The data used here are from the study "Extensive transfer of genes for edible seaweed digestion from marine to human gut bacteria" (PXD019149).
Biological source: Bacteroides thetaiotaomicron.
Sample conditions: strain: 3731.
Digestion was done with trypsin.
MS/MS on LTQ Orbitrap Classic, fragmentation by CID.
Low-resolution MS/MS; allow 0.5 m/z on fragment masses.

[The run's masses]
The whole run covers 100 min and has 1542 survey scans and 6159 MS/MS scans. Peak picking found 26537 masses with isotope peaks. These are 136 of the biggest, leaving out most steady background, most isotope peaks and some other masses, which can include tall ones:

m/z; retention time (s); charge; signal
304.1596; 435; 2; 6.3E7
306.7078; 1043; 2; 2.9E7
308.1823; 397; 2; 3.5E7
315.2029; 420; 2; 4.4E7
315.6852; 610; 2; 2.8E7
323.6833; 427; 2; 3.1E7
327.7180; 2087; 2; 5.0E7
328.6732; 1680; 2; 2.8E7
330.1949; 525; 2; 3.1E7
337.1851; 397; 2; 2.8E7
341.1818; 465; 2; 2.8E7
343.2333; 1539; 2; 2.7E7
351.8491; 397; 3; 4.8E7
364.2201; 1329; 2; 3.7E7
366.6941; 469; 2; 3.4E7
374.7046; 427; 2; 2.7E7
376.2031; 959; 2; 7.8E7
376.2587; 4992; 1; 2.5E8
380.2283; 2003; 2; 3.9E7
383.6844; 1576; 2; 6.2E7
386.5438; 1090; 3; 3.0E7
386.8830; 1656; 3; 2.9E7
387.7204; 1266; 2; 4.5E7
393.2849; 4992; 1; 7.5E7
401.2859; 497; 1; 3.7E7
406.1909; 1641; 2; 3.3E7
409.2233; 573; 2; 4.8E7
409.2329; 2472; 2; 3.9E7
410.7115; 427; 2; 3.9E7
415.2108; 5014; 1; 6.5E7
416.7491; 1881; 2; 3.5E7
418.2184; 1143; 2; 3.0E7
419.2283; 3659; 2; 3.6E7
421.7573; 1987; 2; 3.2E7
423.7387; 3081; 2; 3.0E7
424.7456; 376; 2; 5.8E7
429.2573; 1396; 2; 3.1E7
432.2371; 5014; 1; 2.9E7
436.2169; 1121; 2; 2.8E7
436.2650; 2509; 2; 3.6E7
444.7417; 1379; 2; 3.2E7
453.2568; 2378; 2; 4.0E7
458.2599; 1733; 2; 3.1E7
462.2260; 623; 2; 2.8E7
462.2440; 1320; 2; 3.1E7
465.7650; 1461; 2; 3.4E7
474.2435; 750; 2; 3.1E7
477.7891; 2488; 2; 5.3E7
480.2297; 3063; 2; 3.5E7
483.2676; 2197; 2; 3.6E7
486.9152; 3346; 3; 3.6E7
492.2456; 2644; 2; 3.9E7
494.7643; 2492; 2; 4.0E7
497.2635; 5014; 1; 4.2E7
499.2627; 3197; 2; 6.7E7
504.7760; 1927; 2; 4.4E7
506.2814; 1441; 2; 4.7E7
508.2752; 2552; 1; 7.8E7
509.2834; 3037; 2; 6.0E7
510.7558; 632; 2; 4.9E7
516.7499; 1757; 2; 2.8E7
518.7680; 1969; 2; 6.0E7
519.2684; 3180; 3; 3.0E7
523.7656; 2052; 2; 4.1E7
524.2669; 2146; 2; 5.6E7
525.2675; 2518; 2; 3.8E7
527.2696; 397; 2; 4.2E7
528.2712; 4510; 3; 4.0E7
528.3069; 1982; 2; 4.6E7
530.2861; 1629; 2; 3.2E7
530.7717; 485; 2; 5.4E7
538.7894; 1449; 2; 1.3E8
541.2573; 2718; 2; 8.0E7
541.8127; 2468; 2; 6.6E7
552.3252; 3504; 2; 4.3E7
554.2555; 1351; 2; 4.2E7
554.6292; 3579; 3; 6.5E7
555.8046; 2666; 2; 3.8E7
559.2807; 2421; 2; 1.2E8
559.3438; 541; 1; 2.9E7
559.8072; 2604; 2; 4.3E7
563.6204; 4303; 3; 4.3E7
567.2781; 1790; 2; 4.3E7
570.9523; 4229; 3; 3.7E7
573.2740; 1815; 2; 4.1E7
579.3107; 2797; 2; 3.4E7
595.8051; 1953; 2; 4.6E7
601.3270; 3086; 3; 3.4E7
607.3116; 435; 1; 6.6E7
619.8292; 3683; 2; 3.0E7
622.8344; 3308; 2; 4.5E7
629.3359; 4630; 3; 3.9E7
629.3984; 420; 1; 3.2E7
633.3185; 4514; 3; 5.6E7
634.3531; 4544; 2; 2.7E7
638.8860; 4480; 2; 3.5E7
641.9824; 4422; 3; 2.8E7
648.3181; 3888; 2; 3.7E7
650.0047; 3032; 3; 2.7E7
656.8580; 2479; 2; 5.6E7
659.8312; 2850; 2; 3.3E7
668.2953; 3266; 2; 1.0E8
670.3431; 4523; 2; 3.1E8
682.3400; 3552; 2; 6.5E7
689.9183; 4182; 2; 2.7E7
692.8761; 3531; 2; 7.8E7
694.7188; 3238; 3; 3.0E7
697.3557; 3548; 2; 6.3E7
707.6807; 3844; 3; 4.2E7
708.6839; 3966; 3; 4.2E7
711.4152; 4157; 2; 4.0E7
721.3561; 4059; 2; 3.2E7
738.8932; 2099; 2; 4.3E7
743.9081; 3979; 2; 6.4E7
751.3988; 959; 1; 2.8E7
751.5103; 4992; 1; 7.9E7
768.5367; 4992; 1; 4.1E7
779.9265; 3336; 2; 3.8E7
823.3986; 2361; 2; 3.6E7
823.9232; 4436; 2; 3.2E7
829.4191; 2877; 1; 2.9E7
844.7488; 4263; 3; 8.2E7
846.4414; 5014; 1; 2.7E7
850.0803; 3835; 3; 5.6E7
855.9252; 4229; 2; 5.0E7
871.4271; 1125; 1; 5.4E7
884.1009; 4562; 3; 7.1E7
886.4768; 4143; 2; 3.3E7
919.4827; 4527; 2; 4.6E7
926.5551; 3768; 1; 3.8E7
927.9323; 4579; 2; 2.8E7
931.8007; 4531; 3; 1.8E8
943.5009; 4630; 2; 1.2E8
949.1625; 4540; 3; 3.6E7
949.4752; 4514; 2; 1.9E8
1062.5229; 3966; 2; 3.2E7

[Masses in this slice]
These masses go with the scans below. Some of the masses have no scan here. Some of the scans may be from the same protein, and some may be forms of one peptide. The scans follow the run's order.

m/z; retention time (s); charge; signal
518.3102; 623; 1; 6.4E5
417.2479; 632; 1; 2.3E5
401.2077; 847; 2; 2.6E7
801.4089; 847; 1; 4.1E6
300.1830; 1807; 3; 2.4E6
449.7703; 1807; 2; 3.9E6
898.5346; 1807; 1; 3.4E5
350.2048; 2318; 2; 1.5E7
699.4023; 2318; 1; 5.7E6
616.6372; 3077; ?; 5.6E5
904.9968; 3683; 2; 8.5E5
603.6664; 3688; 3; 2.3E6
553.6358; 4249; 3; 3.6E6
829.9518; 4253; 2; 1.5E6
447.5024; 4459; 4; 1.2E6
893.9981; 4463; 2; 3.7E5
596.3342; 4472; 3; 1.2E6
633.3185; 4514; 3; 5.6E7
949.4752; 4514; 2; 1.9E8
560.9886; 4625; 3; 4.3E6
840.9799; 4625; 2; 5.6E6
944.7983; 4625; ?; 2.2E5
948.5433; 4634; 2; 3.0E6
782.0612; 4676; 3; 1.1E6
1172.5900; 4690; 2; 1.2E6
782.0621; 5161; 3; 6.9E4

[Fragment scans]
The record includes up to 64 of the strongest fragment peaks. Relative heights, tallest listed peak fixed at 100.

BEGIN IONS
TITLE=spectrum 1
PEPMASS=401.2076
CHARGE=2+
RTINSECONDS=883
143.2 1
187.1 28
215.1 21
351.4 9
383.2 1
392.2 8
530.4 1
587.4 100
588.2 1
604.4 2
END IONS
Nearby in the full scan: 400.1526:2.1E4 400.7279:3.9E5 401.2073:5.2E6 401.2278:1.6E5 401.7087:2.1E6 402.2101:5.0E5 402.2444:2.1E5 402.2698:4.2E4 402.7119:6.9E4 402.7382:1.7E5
Best match: TLGERPE
Assignment confidence: probable
Lower-ranked matches: nothing close
Source protein: Large ribosomal subunit protein uL10 (rplJ, A0A139KD27)
Peak identities:
587.4  y5
215.1  b2
187.1  a2
392.2  parent-H2O++
588.2  y5 13C

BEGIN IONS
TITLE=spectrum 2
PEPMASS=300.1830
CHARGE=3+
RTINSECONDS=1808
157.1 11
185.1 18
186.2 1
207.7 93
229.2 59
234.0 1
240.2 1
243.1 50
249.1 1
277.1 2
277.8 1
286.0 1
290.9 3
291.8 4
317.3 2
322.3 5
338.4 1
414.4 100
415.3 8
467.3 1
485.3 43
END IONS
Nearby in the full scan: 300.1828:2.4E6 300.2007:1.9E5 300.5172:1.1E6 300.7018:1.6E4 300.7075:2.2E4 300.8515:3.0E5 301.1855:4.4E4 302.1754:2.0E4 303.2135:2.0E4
Best match: AKDGIPGLK
Assignment confidence: probable
Lower-ranked matches: nothing close
Source protein: Large ribosomal subunit protein uL10 (rplJ, A0A139KD27)
Peak identities:
317.3  y3
207.7  y4++
485.3  b5
243.1  b5++
291.8  b6++
414.4  y4 or y8++

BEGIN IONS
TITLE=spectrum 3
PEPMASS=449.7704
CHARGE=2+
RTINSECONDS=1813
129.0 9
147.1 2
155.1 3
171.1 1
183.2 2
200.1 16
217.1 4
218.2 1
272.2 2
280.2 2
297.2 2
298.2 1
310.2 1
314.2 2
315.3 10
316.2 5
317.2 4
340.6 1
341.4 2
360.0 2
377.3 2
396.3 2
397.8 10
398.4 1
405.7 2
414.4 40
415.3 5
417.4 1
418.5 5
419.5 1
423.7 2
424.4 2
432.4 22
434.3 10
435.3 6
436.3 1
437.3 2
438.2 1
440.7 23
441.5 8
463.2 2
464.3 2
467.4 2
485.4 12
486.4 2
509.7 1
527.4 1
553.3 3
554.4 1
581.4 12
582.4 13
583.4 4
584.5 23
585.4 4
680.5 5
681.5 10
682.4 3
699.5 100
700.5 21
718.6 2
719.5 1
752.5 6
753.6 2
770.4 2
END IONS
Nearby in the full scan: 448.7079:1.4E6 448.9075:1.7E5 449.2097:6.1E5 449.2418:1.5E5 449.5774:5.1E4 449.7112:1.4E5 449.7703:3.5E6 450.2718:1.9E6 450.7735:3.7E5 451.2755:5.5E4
Best match: AKDGIPGLK
Assignment confidence: secure
Lower-ranked matches: nothing close
Source protein: Large ribosomal subunit protein uL10 (rplJ, A0A139KD27)
Peak identities:
414.4  y4
584.5  y6
699.5  y7
200.1  b2
315.3  b3
485.4  b5
582.4  b6
752.5  b8
681.5  y7-H2O
183.2  b2-NH3
297.2  b3-H2O
440.7  parent-H2O++
415.3  y4 13C
486.4  b5 13C
583.4  b6 13C
585.4  y6 13C
700.5  y7 13C
753.6  b8 13C

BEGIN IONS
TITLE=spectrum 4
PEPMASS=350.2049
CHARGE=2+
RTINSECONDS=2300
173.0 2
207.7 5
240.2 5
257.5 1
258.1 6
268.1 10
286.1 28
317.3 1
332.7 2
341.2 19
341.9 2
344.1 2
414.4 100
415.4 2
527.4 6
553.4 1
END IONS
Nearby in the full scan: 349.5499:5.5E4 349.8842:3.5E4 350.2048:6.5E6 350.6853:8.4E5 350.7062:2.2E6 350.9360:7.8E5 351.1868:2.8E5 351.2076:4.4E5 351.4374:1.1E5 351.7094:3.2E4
Against scan 3, this peptide measures about 199.13 Da lighter. Recurring here: that scan's y4. Moved by the same mass: that scan's b5 to 286.1 (b3 here), b8 to 553.4 (b6 here).
Best match: DGIPGLK
Assignment confidence: secure
Lower-ranked matches: nothing close
Source protein: Large ribosomal subunit protein uL10 (rplJ, A0A139KD27)
Peak identities:
317.3  y3
414.4  y4
207.7  y4++
527.4  y5
173.0  b2
286.1  b3
553.4  b6
268.1  b3-H2O
258.1  a3
341.2  parent-H2O++
415.4  y4 13C

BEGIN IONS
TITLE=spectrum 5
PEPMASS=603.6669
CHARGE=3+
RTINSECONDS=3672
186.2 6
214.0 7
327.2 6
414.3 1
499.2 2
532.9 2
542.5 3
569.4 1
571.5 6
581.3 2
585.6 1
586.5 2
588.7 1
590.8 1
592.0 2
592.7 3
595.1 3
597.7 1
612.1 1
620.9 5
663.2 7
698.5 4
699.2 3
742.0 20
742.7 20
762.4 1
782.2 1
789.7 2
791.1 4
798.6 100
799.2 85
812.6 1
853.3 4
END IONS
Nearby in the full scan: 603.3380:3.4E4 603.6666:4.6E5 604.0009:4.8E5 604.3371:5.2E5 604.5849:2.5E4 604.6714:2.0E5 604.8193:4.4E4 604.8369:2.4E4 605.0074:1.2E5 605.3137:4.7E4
Best match: NVISALQSGGN(deam)TLHGVLK
Assignment confidence: favoured
Lower-ranked matches: nothing close
Source protein: Large ribosomal subunit protein uL10 (rplJ, A0A139KD27), if the peptide is right
Peak identities:
542.5  y11++
663.2  y13++
742.0  y15++
798.6  y16++
532.9  y16+++
214.0  b2
327.2  b3
186.2  a2

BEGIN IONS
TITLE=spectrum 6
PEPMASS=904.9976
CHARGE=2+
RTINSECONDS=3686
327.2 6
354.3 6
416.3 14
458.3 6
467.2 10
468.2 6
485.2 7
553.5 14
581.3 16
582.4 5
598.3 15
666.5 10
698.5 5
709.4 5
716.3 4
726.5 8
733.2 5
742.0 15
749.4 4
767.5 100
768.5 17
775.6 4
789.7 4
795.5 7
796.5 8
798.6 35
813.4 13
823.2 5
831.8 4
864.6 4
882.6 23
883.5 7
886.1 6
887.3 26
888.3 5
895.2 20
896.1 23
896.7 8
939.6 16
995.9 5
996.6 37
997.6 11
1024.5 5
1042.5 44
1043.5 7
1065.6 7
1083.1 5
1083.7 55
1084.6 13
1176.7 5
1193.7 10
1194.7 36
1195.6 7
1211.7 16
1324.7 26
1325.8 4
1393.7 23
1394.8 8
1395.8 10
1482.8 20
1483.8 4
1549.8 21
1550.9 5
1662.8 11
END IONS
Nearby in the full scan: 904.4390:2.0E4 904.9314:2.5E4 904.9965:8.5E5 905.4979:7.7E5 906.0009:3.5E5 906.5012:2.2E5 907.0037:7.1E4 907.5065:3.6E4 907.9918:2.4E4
Best match: NVISALQSGGN(deam)TLHGVLK
Assignment confidence: secure
Lower-ranked matches: nothing close
Source protein: Large ribosomal subunit protein uL10 (rplJ, A0A139KD27)
Peak identities:
416.3  y4
553.5  y5
666.5  y6
767.5  y7
882.6  y8
939.6  y9
996.6  y10
1083.7  y11
1211.7  y12
1324.7  y13
1395.8  y14
1482.8  y15
742.0  y15++
798.6  y16++
327.2  b3
485.2  b5
598.3  b6
726.5  b7
813.4  b8
1042.5  b11
1393.7  b14
1549.8  b16
1662.8  b17
864.6  y8-H2O
1065.6  y11-H2O
1193.7  y12-H2O
1194.7  y12-NH3
467.2  b5-H2O
581.3  b6-NH3
709.4  b7-NH3
795.5  b8-H2O
796.5  b8-NH3
1024.5  b11-H2O
896.1  parent-H2O++
582.4  b6-NH3 13C
768.5  y7 13C
883.5  y8 13C
997.6  y10 13C
1043.5  b11 13C
1084.6  y11 13C
1195.6  y12-NH3 13C
1325.8  y13 13C
1394.8  b14 13C
1483.8  y15 13C
1550.9  b16 13C

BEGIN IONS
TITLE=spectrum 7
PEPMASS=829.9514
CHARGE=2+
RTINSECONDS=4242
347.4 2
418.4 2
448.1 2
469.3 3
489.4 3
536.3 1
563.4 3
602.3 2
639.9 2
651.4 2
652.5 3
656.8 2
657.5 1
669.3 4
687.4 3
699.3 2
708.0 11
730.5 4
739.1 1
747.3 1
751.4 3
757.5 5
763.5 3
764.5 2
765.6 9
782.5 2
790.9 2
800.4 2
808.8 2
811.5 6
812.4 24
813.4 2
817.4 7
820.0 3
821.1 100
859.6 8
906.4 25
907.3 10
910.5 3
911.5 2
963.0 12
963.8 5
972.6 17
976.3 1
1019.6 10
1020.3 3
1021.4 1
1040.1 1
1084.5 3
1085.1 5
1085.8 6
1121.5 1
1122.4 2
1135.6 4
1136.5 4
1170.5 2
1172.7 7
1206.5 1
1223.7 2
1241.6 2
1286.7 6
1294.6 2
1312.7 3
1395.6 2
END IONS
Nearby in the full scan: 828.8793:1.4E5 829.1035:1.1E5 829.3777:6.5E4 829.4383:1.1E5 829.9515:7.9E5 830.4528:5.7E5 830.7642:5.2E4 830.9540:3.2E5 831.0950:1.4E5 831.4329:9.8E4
Best match: EDKNSIIEQIAATVK
Assignment confidence: secure
Lower-ranked matches: nothing close
Source protein: Large ribosomal subunit protein uL10 (rplJ, A0A139KD27)
Peak identities:
418.4  y4
489.4  y5
730.5  y7
859.6  y8
972.6  y9
1085.8  y10
1172.7  y11
1286.7  y12
708.0  y13++
765.6  y14++
687.4  b6
800.4  b7
1312.7  b12
469.3  b4-H2O
669.3  b6-H2O
782.5  b7-H2O
821.1  parent-H2O++

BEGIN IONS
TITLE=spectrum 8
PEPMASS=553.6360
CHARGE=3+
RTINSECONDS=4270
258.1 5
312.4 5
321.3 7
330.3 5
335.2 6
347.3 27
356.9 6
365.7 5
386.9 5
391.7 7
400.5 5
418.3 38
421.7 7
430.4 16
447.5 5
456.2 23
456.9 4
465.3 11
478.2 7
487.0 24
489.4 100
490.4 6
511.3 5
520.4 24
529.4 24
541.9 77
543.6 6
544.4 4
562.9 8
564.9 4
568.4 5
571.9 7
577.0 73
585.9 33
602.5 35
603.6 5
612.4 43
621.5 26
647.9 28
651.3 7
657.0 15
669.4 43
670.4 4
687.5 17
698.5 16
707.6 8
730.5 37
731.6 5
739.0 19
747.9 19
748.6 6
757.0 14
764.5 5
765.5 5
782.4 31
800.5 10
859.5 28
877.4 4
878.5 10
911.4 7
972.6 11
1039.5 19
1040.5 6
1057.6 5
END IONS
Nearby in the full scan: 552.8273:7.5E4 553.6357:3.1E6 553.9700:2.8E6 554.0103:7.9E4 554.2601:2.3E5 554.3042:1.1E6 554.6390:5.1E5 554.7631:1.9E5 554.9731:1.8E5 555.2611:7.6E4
Same neutral mass as scan 7, in a different charge state and at about the same time. Recurring here: scan 7's b6, b7, y4, y5, y7, y8, y9 and y14++.
Best match: EDKNSIIEQIAATVK
Assignment confidence: secure
Lower-ranked matches: nothing close
Source protein: Large ribosomal subunit protein uL10 (rplJ, A0A139KD27)
Peak identities:
347.3  y3
418.3  y4
489.4  y5
602.5  y6
730.5  y7
365.7  y7++
859.5  y8
430.4  y8++
972.6  y9
487.0  y9++
543.6  y10++
765.5  y14++
687.5  b6
800.5  b7
465.3  b8++
1057.6  b9
529.4  b9++
585.9  b10++
621.5  b11++
657.0  b12++
707.6  b13++
330.3  y3-NH3
669.4  b6-H2O
456.2  b8-H2O++
1039.5  b9-H2O
520.4  b9-H2O++
577.0  b10-H2O++
612.4  b11-H2O++
647.9  b12-H2O++
698.5  b13-H2O++
747.9  b14-H2O++
490.4  y5 13C
603.6  y6 13C
731.6  y7 13C

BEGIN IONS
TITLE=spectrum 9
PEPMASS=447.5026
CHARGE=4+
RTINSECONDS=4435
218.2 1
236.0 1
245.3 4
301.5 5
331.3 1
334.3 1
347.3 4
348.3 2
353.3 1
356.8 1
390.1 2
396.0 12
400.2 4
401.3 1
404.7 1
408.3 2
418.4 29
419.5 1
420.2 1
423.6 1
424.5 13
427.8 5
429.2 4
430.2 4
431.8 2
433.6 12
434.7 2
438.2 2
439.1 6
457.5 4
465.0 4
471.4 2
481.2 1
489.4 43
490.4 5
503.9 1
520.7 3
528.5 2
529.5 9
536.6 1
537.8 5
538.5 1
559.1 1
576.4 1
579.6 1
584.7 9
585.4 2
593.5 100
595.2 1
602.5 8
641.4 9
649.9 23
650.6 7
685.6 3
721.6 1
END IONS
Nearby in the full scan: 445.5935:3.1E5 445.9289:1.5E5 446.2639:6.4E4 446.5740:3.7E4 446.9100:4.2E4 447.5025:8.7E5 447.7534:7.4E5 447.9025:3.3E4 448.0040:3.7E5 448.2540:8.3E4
Relative to scan 8, the neutral mass is about 128.10 Da heavier. The peaks in common include that scan's y3, y4, y5, y6 and y8++. Shifted by that mass, divided by the ion's charge: scan 8's b8++ to 529.5 (b9++ here), b9++ to 593.5 (b10++ here), b10++ to 649.9 (b11++ here).
Best match: KEDKNSIIEQIAATVK
Assignment confidence: probable
Lower-ranked matches: nothing close
Source protein: Large ribosomal subunit protein uL10 (rplJ, A0A139KD27)
Peak identities:
347.3  y3
418.4  y4
489.4  y5
245.3  y5++
602.5  y6
430.2  y8++
465.0  b8++
529.5  b9++
593.5  b10++
396.0  b10+++
649.9  b11++
433.6  b11+++
471.4  y5-H2O
419.5  y4 13C
490.4  y5 13C

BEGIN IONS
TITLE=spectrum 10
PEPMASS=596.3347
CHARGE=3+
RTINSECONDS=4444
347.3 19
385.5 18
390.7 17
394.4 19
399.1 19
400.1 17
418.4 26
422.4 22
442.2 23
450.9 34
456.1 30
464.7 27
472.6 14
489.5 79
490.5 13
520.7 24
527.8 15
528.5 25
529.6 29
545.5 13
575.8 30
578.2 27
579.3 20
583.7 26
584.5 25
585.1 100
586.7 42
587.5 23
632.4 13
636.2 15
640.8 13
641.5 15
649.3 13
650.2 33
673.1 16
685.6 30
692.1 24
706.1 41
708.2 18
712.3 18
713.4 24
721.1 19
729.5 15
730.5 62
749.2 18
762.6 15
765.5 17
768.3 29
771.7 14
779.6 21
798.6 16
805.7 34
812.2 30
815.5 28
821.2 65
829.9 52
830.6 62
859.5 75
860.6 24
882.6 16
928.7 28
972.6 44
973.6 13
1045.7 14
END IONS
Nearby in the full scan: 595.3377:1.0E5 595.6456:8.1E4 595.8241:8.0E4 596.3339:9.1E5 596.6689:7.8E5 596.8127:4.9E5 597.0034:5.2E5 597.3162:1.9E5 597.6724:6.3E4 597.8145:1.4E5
Same neutral mass as scan 9, in a different charge state and at about the same time. The peaks in common include that scan's b9++, b11++, y3, y4 and y5.
Best match: KEDKNSIIEQIAATVK
Assignment confidence: secure
Lower-ranked matches: nothing close
Source protein: Large ribosomal subunit protein uL10 (rplJ, A0A139KD27)
Peak identities:
347.3  y3
418.4  y4
489.5  y5
730.5  y7
859.5  y8
972.6  y9
708.2  y13++
765.5  y14++
829.9  y15++
815.5  b7
928.7  b8
529.6  b9++
650.2  b11++
685.6  b12++
721.1  b13++
771.7  b14++
821.2  b15++
584.5  y6-H2O or b10-H2O++
490.5  y5 13C
860.6  y8 13C
973.6  y9 13C

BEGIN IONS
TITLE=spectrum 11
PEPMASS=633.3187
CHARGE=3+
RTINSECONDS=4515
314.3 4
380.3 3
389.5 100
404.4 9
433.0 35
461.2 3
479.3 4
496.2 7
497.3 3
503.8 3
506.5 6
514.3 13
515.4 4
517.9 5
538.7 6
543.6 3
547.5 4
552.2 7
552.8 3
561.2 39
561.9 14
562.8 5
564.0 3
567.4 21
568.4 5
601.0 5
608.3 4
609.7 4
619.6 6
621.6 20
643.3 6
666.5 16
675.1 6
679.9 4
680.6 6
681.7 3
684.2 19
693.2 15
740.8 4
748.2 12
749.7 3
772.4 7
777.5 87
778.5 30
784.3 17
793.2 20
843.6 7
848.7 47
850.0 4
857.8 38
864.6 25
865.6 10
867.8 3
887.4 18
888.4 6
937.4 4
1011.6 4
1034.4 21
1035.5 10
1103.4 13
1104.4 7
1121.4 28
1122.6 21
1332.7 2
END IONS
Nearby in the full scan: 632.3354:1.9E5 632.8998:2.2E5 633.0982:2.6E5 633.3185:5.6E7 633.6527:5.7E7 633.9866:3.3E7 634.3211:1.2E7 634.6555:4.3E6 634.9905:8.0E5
Best match: ALESLEEDFSPLYGSLK
Assignment confidence: secure
Lower-ranked matches: nothing close
Source protein: Large ribosomal subunit protein uL10 (rplJ, A0A139KD27)
Peak identities:
404.4  y4
567.4  y5
680.6  y6
777.5  y7
389.5  y7++
864.6  y8
433.0  y8++
1011.6  y9
506.5  y9++
693.2  y12++
793.2  y14++
857.8  y15++
314.3  b3
514.3  b5
643.3  b6
772.4  b7
887.4  b8
1034.4  b9
517.9  b9++
1121.4  b10
561.2  b10++
666.5  b12++
748.2  b13++
1103.4  b10-H2O
684.2  y12-H2O++ or y12-NH3++
784.3  y14-H2O++ or y14-NH3++
515.4  b5 13C
568.4  y5 13C
681.7  y6 13C
778.5  y7 13C
865.6  y8 13C
888.4  b8 13C
1035.5  b9 13C
1104.4  b10-H2O 13C
1122.6  b10 13C

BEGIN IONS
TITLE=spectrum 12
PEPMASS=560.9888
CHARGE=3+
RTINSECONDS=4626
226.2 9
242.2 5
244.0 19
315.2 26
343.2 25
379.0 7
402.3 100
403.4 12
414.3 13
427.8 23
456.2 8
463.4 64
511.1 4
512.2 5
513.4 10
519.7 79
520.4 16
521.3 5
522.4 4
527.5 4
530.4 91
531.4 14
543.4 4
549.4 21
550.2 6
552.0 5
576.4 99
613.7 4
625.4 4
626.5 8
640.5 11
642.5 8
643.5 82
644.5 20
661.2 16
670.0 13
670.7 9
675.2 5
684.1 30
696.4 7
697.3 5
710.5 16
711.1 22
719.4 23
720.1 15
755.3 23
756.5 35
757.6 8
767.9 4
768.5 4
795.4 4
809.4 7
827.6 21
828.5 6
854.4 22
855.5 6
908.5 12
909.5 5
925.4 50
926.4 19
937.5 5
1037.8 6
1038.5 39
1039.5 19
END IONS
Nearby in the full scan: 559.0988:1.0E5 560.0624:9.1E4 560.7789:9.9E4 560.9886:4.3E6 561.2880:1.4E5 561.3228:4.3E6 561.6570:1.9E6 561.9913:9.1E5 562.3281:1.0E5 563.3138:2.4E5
Best match: NEVIADIVALLQSPAK
Assignment confidence: secure
Lower-ranked matches: nothing close
Source protein: Large ribosomal subunit protein uL10 (rplJ, A0A139KD27)
Peak identities:
315.2  y3
402.3  y4
530.4  y5
643.5  y6
756.5  y7
379.0  y7++
827.6  y8
414.3  y8++
613.7  y12++
670.0  y13++
719.4  y14++
244.0  b2
343.2  b3
456.2  b4
527.5  b5
755.3  b7
854.4  b8
427.8  b8++
925.4  b9
463.4  b9++
1038.5  b10
519.7  b10++
576.4  b11++
640.5  b12++
684.1  b13++
767.9  b15++
512.2  y5-H2O
710.5  y14-H2O++
226.2  b2-H2O
403.4  y4 13C
531.4  y5 13C
644.5  y6 13C
757.6  y7 13C
828.5  y8 13C
855.5  b8 13C
1039.5  b10 13C

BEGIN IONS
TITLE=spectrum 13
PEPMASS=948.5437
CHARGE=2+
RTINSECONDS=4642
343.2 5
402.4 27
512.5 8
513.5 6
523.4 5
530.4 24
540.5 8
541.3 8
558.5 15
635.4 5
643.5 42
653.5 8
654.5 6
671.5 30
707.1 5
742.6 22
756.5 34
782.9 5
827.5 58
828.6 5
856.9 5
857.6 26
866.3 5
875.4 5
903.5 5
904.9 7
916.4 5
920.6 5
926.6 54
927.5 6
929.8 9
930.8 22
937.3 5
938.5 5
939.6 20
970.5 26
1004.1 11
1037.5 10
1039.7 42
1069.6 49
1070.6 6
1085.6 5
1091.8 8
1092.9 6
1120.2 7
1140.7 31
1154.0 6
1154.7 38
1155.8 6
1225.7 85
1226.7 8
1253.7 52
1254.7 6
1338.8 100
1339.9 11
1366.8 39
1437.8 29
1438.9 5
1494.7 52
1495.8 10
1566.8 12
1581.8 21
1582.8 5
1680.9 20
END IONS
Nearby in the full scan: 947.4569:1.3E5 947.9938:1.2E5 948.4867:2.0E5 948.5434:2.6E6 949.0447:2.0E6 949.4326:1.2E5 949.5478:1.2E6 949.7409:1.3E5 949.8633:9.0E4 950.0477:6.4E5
Relative to scan 12, this peptide measures about 215.13 Da heavier. Shared peaks include that scan's y4, y5, y6, y7 and y8. Shifted by that mass: scan 12's b3 to 558.5 (b5 here), b4 to 671.5 (b6 here), b5 to 742.6 (b7 here), b7 to 970.5 (b9 here), b8 to 1069.6 (b10 here).
Best match: SKNEVIADIVALLQSPAK
Assignment confidence: secure
Lower-ranked matches: nothing close
Source protein: Large ribosomal subunit protein uL10 (rplJ, A0A139KD27)
Peak identities:
402.4  y4
530.4  y5
643.5  y6
756.5  y7
827.5  y8
926.6  y9
1039.7  y10
1154.7  y11
1225.7  y12
1338.8  y13
1437.8  y14
1566.8  y15
1680.9  y16
558.5  b5
671.5  b6
742.6  b7
857.6  b8
970.5  b9
1069.6  b10
1140.7  b11
1253.7  b12
1366.8  b13
1494.7  b14
1581.8  b15
540.5  b5-H2O
653.5  b6-H2O
939.6  parent-H2O++
828.6  y8 13C
927.5  y9 13C
1070.6  b10 13C
1155.8  y11 13C
1226.7  y12 13C
1254.7  b12 13C
1339.9  y13 13C
1438.9  y14 13C
1495.8  b14 13C
1582.8  b15 13C

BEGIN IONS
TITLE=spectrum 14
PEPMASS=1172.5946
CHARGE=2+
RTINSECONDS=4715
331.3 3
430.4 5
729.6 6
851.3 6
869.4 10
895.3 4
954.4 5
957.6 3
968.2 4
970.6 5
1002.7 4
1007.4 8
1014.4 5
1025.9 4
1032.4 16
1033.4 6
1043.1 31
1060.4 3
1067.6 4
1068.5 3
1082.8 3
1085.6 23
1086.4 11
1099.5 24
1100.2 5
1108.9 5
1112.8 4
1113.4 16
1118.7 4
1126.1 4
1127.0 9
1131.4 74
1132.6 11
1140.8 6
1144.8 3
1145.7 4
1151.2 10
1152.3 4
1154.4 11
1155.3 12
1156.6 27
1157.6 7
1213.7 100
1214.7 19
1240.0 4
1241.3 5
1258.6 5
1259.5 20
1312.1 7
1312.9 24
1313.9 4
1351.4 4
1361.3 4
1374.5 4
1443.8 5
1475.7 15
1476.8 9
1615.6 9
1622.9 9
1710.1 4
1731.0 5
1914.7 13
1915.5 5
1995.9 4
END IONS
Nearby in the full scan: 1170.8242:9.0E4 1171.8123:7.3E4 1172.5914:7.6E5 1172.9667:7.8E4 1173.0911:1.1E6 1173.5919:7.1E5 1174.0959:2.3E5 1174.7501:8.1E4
Best match: AAYAEESFYVGADQLDALVAIK
Assignment confidence: probable
Lower-ranked matches: nothing close
Source protein: Large ribosomal subunit protein uL10 (rplJ, A0A139KD27)
Peak identities:
331.3  y3
430.4  y4
970.6  y9
1085.6  y10
1156.6  y11
1213.7  y12
1312.9  y13
1475.7  y14
1622.9  y15
1710.1  y16
869.4  b8
1032.4  b9
1131.4  b10
1259.5  b12
1374.5  b13
1615.6  b15
1914.7  b18
1067.6  y10-H2O
851.3  b8-H2O
1014.4  b9-H2O
1113.4  b10-H2O
1995.9  b19-H2O
1033.4  b9 13C
1086.4  y10 13C
1132.6  b10 13C
1157.6  y11 13C
1214.7  y12 13C
1313.9  y13 13C
1476.8  y14 13C
1915.5  b18 13C

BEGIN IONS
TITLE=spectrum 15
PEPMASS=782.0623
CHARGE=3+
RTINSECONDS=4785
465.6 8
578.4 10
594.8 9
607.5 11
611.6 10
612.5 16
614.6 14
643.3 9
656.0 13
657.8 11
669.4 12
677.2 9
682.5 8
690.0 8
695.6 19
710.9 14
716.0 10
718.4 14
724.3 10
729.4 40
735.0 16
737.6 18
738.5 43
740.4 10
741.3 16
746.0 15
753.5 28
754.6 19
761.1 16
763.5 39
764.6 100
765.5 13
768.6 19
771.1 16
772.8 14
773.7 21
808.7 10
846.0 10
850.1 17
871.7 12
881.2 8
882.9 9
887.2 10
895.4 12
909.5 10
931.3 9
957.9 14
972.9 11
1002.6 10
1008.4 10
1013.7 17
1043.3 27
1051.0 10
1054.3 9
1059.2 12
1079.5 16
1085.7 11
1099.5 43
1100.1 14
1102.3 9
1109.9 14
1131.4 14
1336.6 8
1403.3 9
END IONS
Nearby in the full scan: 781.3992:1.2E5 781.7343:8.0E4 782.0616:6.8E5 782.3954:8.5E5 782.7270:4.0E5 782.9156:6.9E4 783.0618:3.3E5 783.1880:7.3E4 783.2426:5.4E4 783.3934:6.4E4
Best match: AAYAEESFYVGADQLDALVAIK
Assignment confidence: probable
Lower-ranked matches: nothing close
Source protein: Large ribosomal subunit protein uL10 (rplJ, A0A139KD27)
Peak identities:
614.6  y6
729.4  y7
1085.7  y10
607.5  y12++
738.5  y14++
1131.4  b10
594.8  b11++
808.7  b15++
957.9  b18++
1043.3  b20++
1099.5  b21++

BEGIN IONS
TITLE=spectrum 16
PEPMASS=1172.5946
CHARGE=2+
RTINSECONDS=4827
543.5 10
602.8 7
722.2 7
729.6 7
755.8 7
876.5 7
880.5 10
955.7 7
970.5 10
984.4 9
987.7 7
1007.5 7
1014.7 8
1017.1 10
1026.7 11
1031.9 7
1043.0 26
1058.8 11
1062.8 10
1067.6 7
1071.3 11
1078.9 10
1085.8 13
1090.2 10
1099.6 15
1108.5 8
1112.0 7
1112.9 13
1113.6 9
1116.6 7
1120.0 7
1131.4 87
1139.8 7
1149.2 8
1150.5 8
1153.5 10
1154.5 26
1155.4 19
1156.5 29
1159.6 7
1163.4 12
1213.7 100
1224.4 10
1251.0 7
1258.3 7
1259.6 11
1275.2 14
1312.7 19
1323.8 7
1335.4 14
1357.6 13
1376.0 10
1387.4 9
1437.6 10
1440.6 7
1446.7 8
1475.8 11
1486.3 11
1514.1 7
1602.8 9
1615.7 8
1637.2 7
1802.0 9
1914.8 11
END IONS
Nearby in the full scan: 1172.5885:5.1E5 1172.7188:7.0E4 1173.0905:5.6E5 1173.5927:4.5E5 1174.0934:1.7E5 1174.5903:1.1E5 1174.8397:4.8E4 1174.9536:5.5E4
The same precursor as scan 14, but 2 min later. Recurring here: that scan's b15, b18, y9, y10, y11, y12, y13 and y14.
Best match: AAYAEESFYVGADQLDALVAIK
Assignment confidence: probable
Lower-ranked matches: nothing close
Source protein: Large ribosomal subunit protein uL10 (rplJ, A0A139KD27)
Peak identities:
543.5  y5
970.5  y9
1085.8  y10
1156.5  y11
1213.7  y12
1312.7  y13
1475.8  y14
984.4  y18++
722.2  b7
1131.4  b10
1259.6  b12
1615.7  b15
1802.0  b17
1914.8  b18
1067.6  y10-H2O
1113.6  b10-H2O
1163.4  parent-H2O++

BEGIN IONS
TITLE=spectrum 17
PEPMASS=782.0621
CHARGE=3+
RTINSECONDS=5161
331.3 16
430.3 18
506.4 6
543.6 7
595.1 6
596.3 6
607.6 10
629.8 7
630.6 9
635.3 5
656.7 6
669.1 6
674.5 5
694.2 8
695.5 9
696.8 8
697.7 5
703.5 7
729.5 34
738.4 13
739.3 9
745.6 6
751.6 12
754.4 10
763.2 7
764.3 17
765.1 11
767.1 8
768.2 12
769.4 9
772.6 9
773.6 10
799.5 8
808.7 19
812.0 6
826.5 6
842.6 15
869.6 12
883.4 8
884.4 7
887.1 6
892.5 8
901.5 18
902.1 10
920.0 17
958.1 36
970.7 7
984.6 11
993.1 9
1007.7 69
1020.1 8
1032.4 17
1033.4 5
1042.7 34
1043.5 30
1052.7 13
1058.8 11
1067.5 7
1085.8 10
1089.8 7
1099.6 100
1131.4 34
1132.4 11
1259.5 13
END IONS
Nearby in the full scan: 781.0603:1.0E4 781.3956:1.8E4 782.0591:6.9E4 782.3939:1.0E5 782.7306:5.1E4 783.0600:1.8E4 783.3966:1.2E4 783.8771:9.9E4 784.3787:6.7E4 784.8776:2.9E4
The same precursor as scan 15, but 6 min later. The peaks in common include scan 15's b11++, b15++, b18++, b21++, y7, y10, y12++ and y14++.
Best match: AAYAEESFYVGADQLDALVAIK
Assignment confidence: secure
Lower-ranked matches: nothing close
Source protein: Large ribosomal subunit protein uL10 (rplJ, A0A139KD27)
Peak identities:
331.3  y3
430.3  y4
729.5  y7
842.6  y8
970.7  y9
1085.8  y10
607.6  y12++
738.4  y14++
812.0  y15++
920.0  y17++
984.6  y18++
1020.1  y19++
506.4  b5
635.3  b6
869.6  b8
1032.4  b9
1131.4  b10
595.1  b11++
1259.5  b12
630.6  b12++
808.7  b15++
901.5  b17++
958.1  b18++
1007.7  b19++
1042.7  b20++
1099.6  b21++
799.5  b15-H2O++
892.5  b17-H2O++
1033.4  b9 13C
1132.4  b10 13C

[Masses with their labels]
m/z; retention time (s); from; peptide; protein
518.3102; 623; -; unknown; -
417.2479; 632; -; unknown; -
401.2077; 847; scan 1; TLGERPE; rplJ
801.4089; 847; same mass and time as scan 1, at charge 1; TLGERPE; rplJ
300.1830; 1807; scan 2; AKDGIPGLK; rplJ
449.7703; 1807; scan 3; AKDGIPGLK; rplJ
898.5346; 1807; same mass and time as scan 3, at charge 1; AKDGIPGLK; rplJ
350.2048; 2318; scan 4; DGIPGLK; rplJ
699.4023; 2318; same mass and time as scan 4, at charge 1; DGIPGLK; rplJ
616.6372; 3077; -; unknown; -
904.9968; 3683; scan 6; NVISALQSGGN(deam)TLHGVLK; rplJ
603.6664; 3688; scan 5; NVISALQSGGN(deam)TLHGVLK (uncertain); rplJ, if the peptide is right
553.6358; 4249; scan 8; EDKNSIIEQIAATVK; rplJ
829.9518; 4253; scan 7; EDKNSIIEQIAATVK; rplJ
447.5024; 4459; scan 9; KEDKNSIIEQIAATVK; rplJ
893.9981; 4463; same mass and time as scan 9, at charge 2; KEDKNSIIEQIAATVK; rplJ
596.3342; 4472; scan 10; KEDKNSIIEQIAATVK; rplJ
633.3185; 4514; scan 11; ALESLEEDFSPLYGSLK; rplJ
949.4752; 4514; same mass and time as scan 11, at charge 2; ALESLEEDFSPLYGSLK; rplJ
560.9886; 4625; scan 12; NEVIADIVALLQSPAK; rplJ
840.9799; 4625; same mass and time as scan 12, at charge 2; NEVIADIVALLQSPAK; rplJ
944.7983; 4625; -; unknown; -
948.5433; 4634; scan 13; SKNEVIADIVALLQSPAK; rplJ
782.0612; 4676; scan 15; AAYAEESFYVGADQLDALVAIK; rplJ
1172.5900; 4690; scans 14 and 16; AAYAEESFYVGADQLDALVAIK; rplJ
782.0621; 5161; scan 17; AAYAEESFYVGADQLDALVAIK; rplJ

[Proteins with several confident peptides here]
- Scans 1, 2, 3, 4, 6, 7, 8, 9, 10, 11, 12, 13, 14, 15, 16 and 17: 10 peptides of Large ribosomal subunit protein uL10 (rplJ, A0A139KD27). These scans cover residues 3-18, 61-77 and 99-172 of its 172 residues. Scan 5 may belong here too.